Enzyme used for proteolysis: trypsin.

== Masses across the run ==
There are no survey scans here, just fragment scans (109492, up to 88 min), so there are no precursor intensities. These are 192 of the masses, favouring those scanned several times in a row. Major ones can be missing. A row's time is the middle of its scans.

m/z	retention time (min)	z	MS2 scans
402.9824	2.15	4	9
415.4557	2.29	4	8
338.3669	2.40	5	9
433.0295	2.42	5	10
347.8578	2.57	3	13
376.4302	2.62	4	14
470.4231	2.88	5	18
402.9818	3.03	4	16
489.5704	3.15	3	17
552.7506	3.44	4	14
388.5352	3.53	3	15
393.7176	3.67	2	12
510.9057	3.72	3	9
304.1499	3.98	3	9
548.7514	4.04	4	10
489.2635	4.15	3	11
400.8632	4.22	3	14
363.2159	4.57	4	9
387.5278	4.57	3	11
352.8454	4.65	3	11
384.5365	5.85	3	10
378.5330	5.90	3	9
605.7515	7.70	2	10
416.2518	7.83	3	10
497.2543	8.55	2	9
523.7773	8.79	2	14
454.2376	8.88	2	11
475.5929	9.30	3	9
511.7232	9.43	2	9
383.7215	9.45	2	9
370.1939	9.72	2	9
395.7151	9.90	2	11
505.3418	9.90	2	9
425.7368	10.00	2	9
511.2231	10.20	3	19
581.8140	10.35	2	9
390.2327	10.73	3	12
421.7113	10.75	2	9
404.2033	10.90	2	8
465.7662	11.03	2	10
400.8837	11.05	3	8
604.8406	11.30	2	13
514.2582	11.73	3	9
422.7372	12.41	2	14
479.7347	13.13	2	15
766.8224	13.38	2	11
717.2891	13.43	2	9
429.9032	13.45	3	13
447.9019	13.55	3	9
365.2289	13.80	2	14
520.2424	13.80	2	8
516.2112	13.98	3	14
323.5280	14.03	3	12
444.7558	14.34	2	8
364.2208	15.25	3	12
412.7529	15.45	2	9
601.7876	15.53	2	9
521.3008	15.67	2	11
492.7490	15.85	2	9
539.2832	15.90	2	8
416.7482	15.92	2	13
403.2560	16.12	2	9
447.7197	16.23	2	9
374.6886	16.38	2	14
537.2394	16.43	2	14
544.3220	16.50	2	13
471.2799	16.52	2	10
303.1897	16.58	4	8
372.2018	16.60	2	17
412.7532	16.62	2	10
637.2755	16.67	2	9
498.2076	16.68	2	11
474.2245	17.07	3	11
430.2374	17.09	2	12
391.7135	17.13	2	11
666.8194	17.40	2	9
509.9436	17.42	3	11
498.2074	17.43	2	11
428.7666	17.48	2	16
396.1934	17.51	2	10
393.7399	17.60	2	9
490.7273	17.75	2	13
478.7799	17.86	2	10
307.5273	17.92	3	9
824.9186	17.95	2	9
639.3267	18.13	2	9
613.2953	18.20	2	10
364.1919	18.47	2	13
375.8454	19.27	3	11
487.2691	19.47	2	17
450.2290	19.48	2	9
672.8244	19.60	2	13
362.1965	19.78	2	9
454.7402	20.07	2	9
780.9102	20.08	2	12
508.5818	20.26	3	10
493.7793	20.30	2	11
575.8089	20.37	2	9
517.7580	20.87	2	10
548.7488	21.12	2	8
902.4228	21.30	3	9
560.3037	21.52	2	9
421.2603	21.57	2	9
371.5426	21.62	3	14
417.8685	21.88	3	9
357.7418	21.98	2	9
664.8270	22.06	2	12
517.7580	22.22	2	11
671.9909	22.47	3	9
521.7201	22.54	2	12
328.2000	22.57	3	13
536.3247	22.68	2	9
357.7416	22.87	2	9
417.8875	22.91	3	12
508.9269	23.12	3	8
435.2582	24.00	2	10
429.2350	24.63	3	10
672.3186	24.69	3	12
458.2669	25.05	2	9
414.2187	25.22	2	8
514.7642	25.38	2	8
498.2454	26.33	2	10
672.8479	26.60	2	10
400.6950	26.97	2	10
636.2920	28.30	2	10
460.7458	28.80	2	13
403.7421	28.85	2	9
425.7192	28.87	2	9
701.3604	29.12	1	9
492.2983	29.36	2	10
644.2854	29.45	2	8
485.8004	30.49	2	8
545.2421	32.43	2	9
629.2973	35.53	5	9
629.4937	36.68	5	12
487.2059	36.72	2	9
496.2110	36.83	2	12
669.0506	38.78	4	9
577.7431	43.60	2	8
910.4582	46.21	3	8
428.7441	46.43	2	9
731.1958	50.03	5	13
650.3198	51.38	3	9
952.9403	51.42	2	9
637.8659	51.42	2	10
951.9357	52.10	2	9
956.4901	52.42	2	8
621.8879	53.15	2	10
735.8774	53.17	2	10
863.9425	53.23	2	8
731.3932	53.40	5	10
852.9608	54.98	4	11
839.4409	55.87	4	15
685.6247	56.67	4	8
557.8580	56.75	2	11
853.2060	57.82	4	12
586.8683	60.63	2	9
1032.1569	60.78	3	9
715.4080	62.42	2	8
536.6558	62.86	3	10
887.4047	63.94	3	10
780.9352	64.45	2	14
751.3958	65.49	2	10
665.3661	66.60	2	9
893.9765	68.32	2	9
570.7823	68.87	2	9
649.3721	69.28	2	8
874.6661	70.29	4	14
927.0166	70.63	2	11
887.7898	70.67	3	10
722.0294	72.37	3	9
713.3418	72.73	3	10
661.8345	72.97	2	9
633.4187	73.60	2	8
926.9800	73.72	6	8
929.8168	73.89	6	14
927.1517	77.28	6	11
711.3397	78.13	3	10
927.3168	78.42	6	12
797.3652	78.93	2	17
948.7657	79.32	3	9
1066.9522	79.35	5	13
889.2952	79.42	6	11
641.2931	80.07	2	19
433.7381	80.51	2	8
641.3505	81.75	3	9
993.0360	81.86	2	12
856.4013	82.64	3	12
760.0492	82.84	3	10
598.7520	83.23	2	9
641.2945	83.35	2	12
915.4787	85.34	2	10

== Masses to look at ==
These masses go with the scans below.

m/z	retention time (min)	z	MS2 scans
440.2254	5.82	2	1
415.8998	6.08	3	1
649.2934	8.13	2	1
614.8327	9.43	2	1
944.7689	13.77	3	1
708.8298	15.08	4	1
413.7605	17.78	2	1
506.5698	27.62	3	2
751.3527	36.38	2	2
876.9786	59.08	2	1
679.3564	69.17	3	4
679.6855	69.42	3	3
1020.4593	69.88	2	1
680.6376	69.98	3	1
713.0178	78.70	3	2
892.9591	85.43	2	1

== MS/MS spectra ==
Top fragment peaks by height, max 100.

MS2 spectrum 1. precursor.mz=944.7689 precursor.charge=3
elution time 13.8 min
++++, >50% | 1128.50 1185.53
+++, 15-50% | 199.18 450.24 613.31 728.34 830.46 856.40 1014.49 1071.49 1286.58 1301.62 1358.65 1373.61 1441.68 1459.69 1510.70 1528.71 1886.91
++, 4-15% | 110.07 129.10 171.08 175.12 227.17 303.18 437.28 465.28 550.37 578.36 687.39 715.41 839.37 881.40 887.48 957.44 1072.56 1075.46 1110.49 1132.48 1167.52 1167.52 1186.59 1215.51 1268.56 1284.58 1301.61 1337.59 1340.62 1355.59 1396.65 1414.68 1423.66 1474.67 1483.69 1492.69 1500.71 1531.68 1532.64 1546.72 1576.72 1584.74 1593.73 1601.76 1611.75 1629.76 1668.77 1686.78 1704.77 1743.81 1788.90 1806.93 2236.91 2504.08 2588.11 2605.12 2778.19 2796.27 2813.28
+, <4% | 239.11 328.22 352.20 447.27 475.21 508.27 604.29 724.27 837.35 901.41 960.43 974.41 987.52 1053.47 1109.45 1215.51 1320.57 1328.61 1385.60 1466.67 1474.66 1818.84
Explained peaks: 175.12 = y1; 303.18 = y2; 450.24 = y3; 613.31 = y4; 728.34 = y5; 856.40 = y6; 957.44 = y7; 1071.49 = y9; 1128.50 = y10; 1185.53 = y11; 1286.58 = y12; 1373.61 = y13; 1474.66 = y14; 1531.68 = y15; 227.17 = b2; 328.22 = b3; 465.28 = b4; 578.36 = b5; 830.46 = b7; 887.48 = b8; 508.27 = b9++; 1072.56 = b10; 1186.59 = b11; 1301.62 = b12; 1358.65 = b13; 1459.69 = b14; 1546.72 = b15; 1704.77 = b17; 881.40 = b18++; 1818.84 = b19; 1110.49 = b23++; 839.37 = y6-NH3; 1053.47 = y9-H2O; 1167.52 = y11-H2O; 1268.56 = y12-H2O; 1355.59 = y13-H2O; 2236.91 = y22-H2O; 2588.11 = y25-H2O; 447.27 = b4-H2O; 1284.58 = b12-NH3; 1340.62 = b13-H2O; 1441.68 = b14-H2O; 1528.71 = b15-H2O; 1629.76 = b16-H2O; 1686.78 = b17-H2O; 1743.81 = b18-H2O; 901.41 = b19-NH3++; 1320.57 = b26-H2O++; 199.18 = a2; 550.37 = a5; 239.11 = internal TH; 352.20 = internal ITH; 110.07 = imm H
First choice: LITHIHDGQGNDGTSTGGGGTQDYFQR
Estimated confidence: very high, 99%

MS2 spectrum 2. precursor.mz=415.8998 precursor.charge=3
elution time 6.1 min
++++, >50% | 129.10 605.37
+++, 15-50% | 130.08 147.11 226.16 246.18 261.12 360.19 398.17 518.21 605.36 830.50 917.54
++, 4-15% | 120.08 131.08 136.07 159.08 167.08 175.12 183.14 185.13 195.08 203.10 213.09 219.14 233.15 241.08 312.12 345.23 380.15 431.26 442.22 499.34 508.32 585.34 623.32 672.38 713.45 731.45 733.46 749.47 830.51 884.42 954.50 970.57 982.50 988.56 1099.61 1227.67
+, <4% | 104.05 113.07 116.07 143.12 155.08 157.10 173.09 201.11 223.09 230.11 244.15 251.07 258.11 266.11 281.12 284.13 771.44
Explained peaks: 147.11 = y1; 246.18 = y2; 508.32 = y4; 605.37 = y5; 733.46 = y6; 830.51 = y7; 917.54 = y8; 258.11 = b2; 970.57 = y9-H2O; 1099.61 = y10-H2O; 241.08 = b2-NH3; 312.12 = b3-NH3; 398.17 = b4-H2O; 623.32 = b6-H2O; 884.42 = b8-NH3; 442.22 = b8-H2O++; 982.50 = b9-H2O; 230.11 = a2; 360.19 = internal PYV; 585.34 = internal PKPYV; 136.07 = imm Y
First choice: QEASPKPYVVK
Estimated confidence: very high, 99%

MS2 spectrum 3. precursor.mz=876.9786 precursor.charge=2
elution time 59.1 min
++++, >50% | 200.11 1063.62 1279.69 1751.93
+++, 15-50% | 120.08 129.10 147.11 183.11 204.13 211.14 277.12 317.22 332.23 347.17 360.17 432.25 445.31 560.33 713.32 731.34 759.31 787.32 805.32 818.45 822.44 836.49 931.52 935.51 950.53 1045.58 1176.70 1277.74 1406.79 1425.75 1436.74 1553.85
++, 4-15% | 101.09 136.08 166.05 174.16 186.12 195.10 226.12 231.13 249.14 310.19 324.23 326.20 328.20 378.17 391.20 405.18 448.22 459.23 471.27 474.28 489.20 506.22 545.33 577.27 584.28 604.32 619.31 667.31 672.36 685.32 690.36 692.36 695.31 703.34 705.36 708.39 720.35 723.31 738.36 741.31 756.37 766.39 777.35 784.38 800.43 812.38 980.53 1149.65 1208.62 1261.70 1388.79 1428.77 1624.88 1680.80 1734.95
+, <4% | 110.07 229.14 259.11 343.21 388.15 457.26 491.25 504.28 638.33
Explained peaks: 147.11 = y1; 332.23 = y3; 445.31 = y4; 560.33 = y5; 836.49 = y7; 950.53 = y8; 1063.62 = y9; 1176.70 = y10; 1277.74 = y11; 1406.79 = y12; 1553.85 = y13; 200.11 = b2; 347.17 = b3; 577.27 = b5; 690.36 = b6; 1388.79 = y12-H2O; 378.17 = internal FET; 391.20 = internal LNY; 405.18 = internal QFE; 491.25 = internal FETI; 504.28 = internal ILNY; 506.22 = internal QFET; 120.08 = imm F; 136.08 = imm Y
First choice: AQFETILNYIDIGKK
Estimated confidence: high, 95%

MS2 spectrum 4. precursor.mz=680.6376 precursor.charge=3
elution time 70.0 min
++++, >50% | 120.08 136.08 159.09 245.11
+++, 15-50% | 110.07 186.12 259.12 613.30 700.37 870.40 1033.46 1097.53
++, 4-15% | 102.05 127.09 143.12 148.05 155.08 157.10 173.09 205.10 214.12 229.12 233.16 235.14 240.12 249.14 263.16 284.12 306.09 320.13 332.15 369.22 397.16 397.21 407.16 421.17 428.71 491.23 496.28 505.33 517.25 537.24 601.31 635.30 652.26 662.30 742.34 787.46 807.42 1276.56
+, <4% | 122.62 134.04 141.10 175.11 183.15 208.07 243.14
Explained peaks: 245.11 = y2; 332.15 = y3; 613.30 = b7; 742.34 = b8; 870.40 = b9; 1033.46 = b10; 1276.56 = b12; 157.10 = a2; 214.12 = a3; 127.09 = internal PG-CO; 155.08 = internal PG; 205.10 = internal FG; 229.12 = internal VE; 320.13 = internal FGD; 407.16 = internal FGDS; 102.05 = imm E; 136.08 = imm Y; 159.09 = imm W
First choice: SPGSQGVEQYWGIFGDSPE
Estimated confidence: high, 90%

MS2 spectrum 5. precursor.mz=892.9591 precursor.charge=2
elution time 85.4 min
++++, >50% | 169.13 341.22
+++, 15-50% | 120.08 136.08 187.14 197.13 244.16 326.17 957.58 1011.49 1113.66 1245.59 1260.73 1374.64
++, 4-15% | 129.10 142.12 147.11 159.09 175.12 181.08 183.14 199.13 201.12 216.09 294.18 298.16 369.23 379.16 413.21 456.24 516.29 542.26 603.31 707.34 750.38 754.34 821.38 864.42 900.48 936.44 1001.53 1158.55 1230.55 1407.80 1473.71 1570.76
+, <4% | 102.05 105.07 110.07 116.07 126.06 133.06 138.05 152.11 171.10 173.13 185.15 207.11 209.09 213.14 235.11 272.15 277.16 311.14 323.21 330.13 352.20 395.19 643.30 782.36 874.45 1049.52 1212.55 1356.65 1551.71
Explained peaks: 147.11 = y1; 244.16 = y2; 341.22 = y3; 456.24 = y4; 603.31 = y5; 750.38 = y6; 864.42 = y7; 1011.49 = y8; 1158.55 = y9; 1245.59 = y10; 1374.64 = y11; 1473.71 = y12; 1570.76 = y13; 323.21 = y3-H2O; 197.13 = b2-H2O; 294.18 = b3-H2O; 207.11 = internal SF-CO; 235.11 = internal SF; 326.17 = internal PVE; 413.21 = internal PVES; 707.34 = internal PVESFF; 102.05 = imm E; 120.08 = imm F
First choice: LTPVESFFNFFDPPK
Estimated confidence: high, 90%

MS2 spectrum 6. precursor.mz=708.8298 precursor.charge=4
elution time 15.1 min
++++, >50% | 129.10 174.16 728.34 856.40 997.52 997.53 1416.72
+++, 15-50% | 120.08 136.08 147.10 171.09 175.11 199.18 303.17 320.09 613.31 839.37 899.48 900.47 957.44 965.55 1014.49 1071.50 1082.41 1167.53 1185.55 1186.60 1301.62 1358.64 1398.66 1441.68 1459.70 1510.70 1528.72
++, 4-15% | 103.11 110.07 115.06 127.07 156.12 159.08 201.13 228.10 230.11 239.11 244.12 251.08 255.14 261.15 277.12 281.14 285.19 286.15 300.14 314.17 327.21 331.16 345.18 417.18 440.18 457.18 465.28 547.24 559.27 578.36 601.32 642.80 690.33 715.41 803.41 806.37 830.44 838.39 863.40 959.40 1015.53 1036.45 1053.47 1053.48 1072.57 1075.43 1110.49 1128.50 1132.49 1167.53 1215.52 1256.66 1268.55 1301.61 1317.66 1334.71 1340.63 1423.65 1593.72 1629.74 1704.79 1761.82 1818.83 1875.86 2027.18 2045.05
The same neutral mass as scan 1, in a different charge state. Shared peaks include scan 1's b19, b23++, y4, y5, y6, y7, y9 and y10.
Explained peaks: 613.31 = y4; 728.34 = y5; 856.40 = y6; 957.44 = y7; 1071.50 = y9; 1128.50 = y10; 465.28 = b4; 578.36 = b5; 715.41 = b6; 830.44 = b7; 1015.53 = b9; 1072.57 = b10; 1186.60 = b11; 1301.62 = b12; 1358.64 = b13; 1459.70 = b14; 1704.79 = b17; 1761.82 = b18; 1818.83 = b19; 1875.86 = b20; 1110.49 = b23++; 286.15 = y2-NH3; 838.39 = y6-H2O; 839.37 = y6-NH3; 1053.47 = y9-H2O; 1167.53 = y11-H2O; 1268.55 = y12-H2O; 997.52 = b9-H2O; 642.80 = b12-NH3++; 1340.63 = b13-H2O; 1441.68 = b14-H2O; 1528.72 = b15-H2O; 1629.74 = b16-H2O; 230.11 = internal TQ; 239.11 = internal TH; 110.07 = imm H; 136.08 = imm Y
First choice: LITHIHDGQGNDGTSTGGGGTQDYFQR
Estimated confidence: very high, 99%

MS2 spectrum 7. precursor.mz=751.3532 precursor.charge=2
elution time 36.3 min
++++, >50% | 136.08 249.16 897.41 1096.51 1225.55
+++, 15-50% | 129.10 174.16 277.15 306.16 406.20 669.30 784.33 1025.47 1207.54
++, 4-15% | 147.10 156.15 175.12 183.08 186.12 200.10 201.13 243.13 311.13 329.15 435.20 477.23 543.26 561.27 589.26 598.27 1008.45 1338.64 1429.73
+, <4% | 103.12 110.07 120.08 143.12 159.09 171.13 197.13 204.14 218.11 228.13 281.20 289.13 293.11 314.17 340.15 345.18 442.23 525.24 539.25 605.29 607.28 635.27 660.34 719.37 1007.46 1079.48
Explained peaks: 175.12 = y1; 306.16 = y2; 435.20 = y3; 598.27 = y4; 669.30 = y5; 784.33 = y6; 897.41 = y7; 1025.47 = y8; 1096.51 = y9; 1225.55 = y10; 1338.64 = y11; 277.15 = b2; 406.20 = b3; 477.23 = b4; 605.29 = b5; 289.13 = y2-NH3; 1007.46 = y8-H2O; 1008.45 = y8-NH3; 1079.48 = y9-NH3; 1207.54 = y10-H2O; 249.16 = a2; 200.10 = internal AQ; 243.13 = internal IE; 293.11 = internal YE; 314.17 = internal IEA; 442.23 = internal IEAQ; 136.08 = imm Y
First choice: YIEAQLDAYEMR
Estimated confidence: very high, 99%

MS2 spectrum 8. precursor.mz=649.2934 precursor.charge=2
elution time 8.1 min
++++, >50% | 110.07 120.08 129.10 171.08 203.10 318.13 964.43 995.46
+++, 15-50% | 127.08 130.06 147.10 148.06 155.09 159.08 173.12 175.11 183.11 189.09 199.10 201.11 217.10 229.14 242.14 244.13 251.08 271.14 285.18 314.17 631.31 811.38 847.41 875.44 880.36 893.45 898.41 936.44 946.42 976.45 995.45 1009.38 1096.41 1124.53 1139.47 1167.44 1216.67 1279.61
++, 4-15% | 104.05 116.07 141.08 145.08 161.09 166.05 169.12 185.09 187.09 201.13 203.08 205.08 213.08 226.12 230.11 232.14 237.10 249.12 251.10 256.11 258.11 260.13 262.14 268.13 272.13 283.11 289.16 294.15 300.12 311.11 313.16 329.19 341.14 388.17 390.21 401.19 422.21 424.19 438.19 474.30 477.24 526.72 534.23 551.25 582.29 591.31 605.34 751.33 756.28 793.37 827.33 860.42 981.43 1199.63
Explained peaks: 390.21 = y3; 477.24 = y4; 811.38 = y7; 898.41 = y8; 995.46 = y9; 189.09 = b2; 161.09 = a2
First choice: TSNPSGNYSGWK
Estimated confidence: high, 85%

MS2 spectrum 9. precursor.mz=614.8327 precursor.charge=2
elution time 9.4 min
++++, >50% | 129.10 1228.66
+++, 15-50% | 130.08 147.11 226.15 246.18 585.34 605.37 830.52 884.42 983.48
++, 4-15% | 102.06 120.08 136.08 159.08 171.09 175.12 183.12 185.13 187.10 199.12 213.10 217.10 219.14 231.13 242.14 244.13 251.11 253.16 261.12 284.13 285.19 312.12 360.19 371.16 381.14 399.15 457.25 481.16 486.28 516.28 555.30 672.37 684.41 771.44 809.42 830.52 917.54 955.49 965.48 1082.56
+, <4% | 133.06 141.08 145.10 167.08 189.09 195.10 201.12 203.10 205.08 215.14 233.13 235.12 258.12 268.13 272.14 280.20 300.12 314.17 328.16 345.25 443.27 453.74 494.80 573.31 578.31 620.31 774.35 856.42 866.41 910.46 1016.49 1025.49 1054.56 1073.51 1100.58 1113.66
Relative to scan 2, the neutral mass is about 17.03 Da lighter. Shared peaks include scan 2's y1, y2, y5, y7 and y8.
Explained peaks: 147.11 = y1; 246.18 = y2; 345.25 = y3; 605.37 = y5; 830.52 = y7; 917.54 = y8; 494.80 = y9++; 312.12 = b3; 399.15 = b4; 884.42 = b8; 983.48 = b9; 1082.56 = b10; 486.28 = y9-NH3++; 381.14 = b4-H2O; 866.41 = b8-H2O; 965.48 = b9-H2O; 371.16 = a4; 856.42 = a8; 955.49 = a9; 1054.56 = a10; 1228.66 = p; 360.19 = internal PYV; 585.34 = internal PKPYV; 684.41 = internal PKPYVV; 102.06 = imm E; 136.08 = imm Y
First choice: [-17.0265]-QEASPKPYVVK
Estimated confidence: very high, 99%

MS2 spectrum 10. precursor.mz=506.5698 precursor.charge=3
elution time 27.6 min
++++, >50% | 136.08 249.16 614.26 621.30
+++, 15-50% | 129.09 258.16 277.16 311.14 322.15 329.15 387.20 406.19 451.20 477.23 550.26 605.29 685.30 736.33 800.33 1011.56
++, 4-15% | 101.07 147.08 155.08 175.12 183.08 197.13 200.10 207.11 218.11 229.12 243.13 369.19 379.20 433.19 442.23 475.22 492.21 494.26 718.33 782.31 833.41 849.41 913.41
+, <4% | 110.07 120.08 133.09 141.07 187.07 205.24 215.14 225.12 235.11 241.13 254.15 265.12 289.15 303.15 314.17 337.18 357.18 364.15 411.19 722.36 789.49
Against scan 7, the neutral mass is about 16.00 Da heavier. Recurring here: scan 7's b2, b3, b4, b5 and y1. Moved by the same mass: that scan's y2 to 322.15, y3 to 451.20, y4 to 614.26, y5 to 685.30, y6 to 800.33.
Explained peaks: 175.12 = y1; 322.15 = y2; 451.20 = y3; 614.26 = y4; 685.30 = y5; 800.33 = y6; 913.41 = y7; 277.16 = b2; 406.19 = b3; 477.23 = b4; 605.29 = b5; 833.41 = b7; 258.16 = y2-CH4SO; 387.20 = y3-CH4SO; 433.19 = y3-H2O; 550.26 = y4-CH4SO; 621.30 = y5-CH4SO; 736.33 = y6-CH4SO; 782.31 = y6-H2O; 849.41 = y7-CH4SO; 249.16 = a2; 187.07 = internal DA; 200.10 = internal AQ; 207.11 = internal AY-CO; 215.14 = internal IE-CO; 225.12 = internal IE-H2O; 229.12 = internal LD; 235.11 = internal AY; 243.13 = internal IE; 311.14 = internal EAQ-H2O; 314.17 = internal IEA; 329.15 = internal EAQ; 357.18 = internal QLD; 364.15 = internal AYE; 442.23 = internal IEAQ; 101.07 = imm Q; 136.08 = imm Y
First choice: YIEAQLDAYEM[+15.9949]R
Estimated confidence: very high, 99%

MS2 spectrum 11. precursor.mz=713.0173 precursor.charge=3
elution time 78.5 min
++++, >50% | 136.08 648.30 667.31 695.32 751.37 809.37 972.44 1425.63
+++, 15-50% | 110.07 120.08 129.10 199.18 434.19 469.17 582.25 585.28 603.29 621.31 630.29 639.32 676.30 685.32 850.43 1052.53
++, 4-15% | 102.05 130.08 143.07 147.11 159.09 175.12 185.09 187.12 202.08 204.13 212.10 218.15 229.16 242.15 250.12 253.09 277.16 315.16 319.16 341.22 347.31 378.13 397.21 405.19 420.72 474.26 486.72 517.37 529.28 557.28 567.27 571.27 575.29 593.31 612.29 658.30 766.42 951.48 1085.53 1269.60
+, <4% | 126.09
Explained peaks: 147.11 = y1; 204.13 = y2; 319.16 = y3; 434.19 = y4; 751.37 = y7; 850.43 = y8; 951.48 = y9; 1052.53 = y10; 253.09 = b2; 469.17 = b4; 582.25 = b5; 809.37 = b7; 405.19 = b7++; 972.44 = b8; 486.72 = b8++; 1085.53 = b9; 129.10 = y1-H2O; 585.28 = b10-NH3++; 1269.60 = b11-H2O; 277.16 = internal YL; 341.22 = internal ILN; 378.13 = internal FDD; 110.07 = imm H; 120.08 = imm F; 136.08 = imm Y
First choice: HDTDILNYLTTVGLFDDGK
Estimated confidence: very high, 99%

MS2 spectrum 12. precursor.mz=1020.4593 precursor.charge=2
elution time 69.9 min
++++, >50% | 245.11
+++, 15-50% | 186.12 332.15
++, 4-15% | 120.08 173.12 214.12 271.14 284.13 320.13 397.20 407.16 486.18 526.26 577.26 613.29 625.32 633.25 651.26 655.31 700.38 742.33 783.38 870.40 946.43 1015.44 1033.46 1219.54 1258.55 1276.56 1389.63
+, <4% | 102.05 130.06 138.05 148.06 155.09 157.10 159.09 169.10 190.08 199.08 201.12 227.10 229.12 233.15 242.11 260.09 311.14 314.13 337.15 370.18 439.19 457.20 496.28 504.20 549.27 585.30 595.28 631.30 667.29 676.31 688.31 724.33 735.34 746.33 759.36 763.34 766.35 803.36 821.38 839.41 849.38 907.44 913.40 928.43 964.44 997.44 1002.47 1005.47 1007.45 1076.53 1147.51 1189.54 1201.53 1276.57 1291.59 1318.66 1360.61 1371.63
The same neutral mass as scan 4, in a different charge state and at about the same time. Shared peaks include that scan's b7, b8, b9, b10, b12, y2 and y3.
Explained peaks: 148.06 = y1; 245.11 = y2; 332.15 = y3; 504.20 = y5; 651.26 = y6; 821.38 = y8; 1007.45 = y9; 242.11 = b3; 457.20 = b5; 613.29 = b7; 742.33 = b8; 870.40 = b9; 1033.46 = b10; 1219.54 = b11; 1276.56 = b12; 1389.63 = b13; 227.10 = y2-H2O; 314.13 = y3-H2O; 486.18 = y5-H2O; 633.25 = y6-H2O; 746.33 = y7-H2O; 803.36 = y8-H2O; 439.19 = b5-H2O; 595.28 = b7-H2O; 724.33 = b8-H2O; 1015.44 = b10-H2O; 1201.53 = b11-H2O; 1258.55 = b12-H2O; 1371.63 = b13-H2O; 157.10 = a2; 214.12 = a3; 585.30 = a7; 201.12 = internal VE-CO; 229.12 = internal VE; 407.16 = internal FGDS; 526.26 = internal PGSQGV; 102.05 = imm E; 120.08 = imm F; 159.09 = imm W
First choice: SPGSQGVEQYWGIFGDSPE
Estimated confidence: high, 90%

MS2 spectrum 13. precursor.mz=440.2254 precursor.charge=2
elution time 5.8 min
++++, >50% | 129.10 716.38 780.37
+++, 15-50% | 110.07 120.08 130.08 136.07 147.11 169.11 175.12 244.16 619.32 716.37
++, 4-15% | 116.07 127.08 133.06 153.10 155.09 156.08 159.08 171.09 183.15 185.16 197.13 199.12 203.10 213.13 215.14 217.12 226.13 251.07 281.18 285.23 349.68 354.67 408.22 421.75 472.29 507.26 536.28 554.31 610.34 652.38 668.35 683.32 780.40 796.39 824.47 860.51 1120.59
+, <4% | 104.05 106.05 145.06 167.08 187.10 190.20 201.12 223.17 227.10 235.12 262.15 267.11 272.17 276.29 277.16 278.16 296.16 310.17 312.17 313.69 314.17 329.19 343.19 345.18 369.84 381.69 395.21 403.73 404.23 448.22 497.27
Explained peaks: 175.12 = y1; 536.28 = y4; 683.32 = y5; 780.37 = y6; 197.13 = b2; 619.32 = y5-CH4SO; 716.37 = y6-CH4SO; 381.69 = y6-H2O++; 408.22 = p-CH4SO++; 104.05 = imm M
First choice: VPM[+15.9949]M[+15.9949]TLR
Estimated confidence: high, 95%

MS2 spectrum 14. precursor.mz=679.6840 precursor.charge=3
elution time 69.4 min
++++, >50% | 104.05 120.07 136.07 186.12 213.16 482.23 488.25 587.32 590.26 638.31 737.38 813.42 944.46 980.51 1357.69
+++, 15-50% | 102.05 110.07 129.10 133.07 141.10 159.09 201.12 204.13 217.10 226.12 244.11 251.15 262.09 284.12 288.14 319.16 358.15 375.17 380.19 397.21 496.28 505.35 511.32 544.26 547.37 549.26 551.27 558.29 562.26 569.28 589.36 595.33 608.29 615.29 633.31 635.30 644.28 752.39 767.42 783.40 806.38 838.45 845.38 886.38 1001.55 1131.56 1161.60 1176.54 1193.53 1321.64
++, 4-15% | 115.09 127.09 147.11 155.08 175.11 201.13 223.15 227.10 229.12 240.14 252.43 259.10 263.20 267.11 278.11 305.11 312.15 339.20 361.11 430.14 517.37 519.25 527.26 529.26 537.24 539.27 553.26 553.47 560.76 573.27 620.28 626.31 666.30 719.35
Explained peaks: 147.11 = y1; 204.13 = y2; 319.16 = y3; 482.23 = y4; 638.31 = y6; 737.38 = y7; 980.51 = y10; 262.09 = b2; 375.17 = b3; 488.25 = b4; 587.32 = b5; 813.42 = b7; 944.46 = b8; 129.10 = y1-H2O; 186.12 = y2-H2O; 102.05 = imm E; 104.05 = imm M; 136.07 = imm Y
First choice: NM[+15.9949]IIVPEMIGSVVGVYN[+0.9840]GK
Estimated confidence: very high, 99%

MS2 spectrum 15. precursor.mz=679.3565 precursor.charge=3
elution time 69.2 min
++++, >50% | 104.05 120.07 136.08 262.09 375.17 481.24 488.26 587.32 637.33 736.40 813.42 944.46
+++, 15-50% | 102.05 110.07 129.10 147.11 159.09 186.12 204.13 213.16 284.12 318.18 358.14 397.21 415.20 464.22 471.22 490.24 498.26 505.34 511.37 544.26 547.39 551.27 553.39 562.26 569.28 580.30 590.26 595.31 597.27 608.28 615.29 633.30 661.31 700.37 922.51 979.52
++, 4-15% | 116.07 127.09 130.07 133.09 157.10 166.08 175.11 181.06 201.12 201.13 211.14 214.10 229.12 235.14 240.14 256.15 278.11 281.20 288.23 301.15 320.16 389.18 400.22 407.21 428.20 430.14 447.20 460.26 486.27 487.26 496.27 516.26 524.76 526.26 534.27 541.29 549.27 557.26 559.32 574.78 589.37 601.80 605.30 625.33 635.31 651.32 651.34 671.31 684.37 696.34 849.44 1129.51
Compared with scan 14, the neutral mass is about 0.98 Da lighter. Recurring here: that scan's b2, b3, b4, b5, b7, b8, y1 and y2. Shifted by that mass: that scan's y3 to 318.18, y4 to 481.24, y6 to 637.33, y7 to 736.40, y10 to 979.52.
Explained peaks: 147.11 = y1; 204.13 = y2; 318.18 = y3; 481.24 = y4; 580.30 = y5; 637.33 = y6; 736.40 = y7; 922.51 = y9; 979.52 = y10; 262.09 = b2; 375.17 = b3; 488.26 = b4; 587.32 = b5; 684.37 = b6; 813.42 = b7; 944.46 = b8; 129.10 = y1-H2O; 186.12 = y2-H2O; 301.15 = y3-NH3; 464.22 = y4-NH3; 358.14 = b3-NH3; 471.22 = b4-NH3; 460.26 = a4; 157.10 = internal VG; 278.11 = internal YN; 320.16 = internal GVY; 389.18 = internal MIGS; 102.05 = imm E; 104.05 = imm M; 136.08 = imm Y
First choice: NM[+15.9949]IIVPEMIGSVVGVYNGK
Estimated confidence: very high, 99%

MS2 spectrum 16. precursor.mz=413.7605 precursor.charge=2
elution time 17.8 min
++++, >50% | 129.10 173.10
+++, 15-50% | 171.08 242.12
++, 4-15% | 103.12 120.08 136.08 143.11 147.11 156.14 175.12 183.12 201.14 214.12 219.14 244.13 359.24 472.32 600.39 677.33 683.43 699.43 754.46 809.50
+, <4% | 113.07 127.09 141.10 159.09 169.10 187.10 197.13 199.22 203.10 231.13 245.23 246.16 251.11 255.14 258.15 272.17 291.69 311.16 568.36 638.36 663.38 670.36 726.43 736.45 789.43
Explained peaks: 175.12 = y1; 246.16 = y2; 359.24 = y3; 472.32 = y4
First choice: KPELLAR
Estimated confidence: moderate, 70%

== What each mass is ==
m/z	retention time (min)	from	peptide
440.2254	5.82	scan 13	VPM[+15.9949]M[+15.9949]TLR
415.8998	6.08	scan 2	QEASPKPYVVK
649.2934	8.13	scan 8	TSNPSGNYSGWK
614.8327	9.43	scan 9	[-17.0265]-QEASPKPYVVK
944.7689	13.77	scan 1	LITHIHDGQGNDGTSTGGGGTQDYFQR
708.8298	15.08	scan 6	LITHIHDGQGNDGTSTGGGGTQDYFQR
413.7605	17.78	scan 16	KPELLAR (uncertain)
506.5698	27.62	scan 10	YIEAQLDAYEM[+15.9949]R
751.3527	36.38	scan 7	YIEAQLDAYEMR
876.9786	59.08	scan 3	AQFETILNYIDIGKK
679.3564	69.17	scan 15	NM[+15.9949]IIVPEMIGSVVGVYNGK
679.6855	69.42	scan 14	NM[+15.9949]IIVPEMIGSVVGVYN[+0.9840]GK
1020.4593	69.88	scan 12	SPGSQGVEQYWGIFGDSPE
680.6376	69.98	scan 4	SPGSQGVEQYWGIFGDSPE
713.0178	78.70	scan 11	HDTDILNYLTTVGLFDDGK
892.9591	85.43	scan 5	LTPVESFFNFFDPPK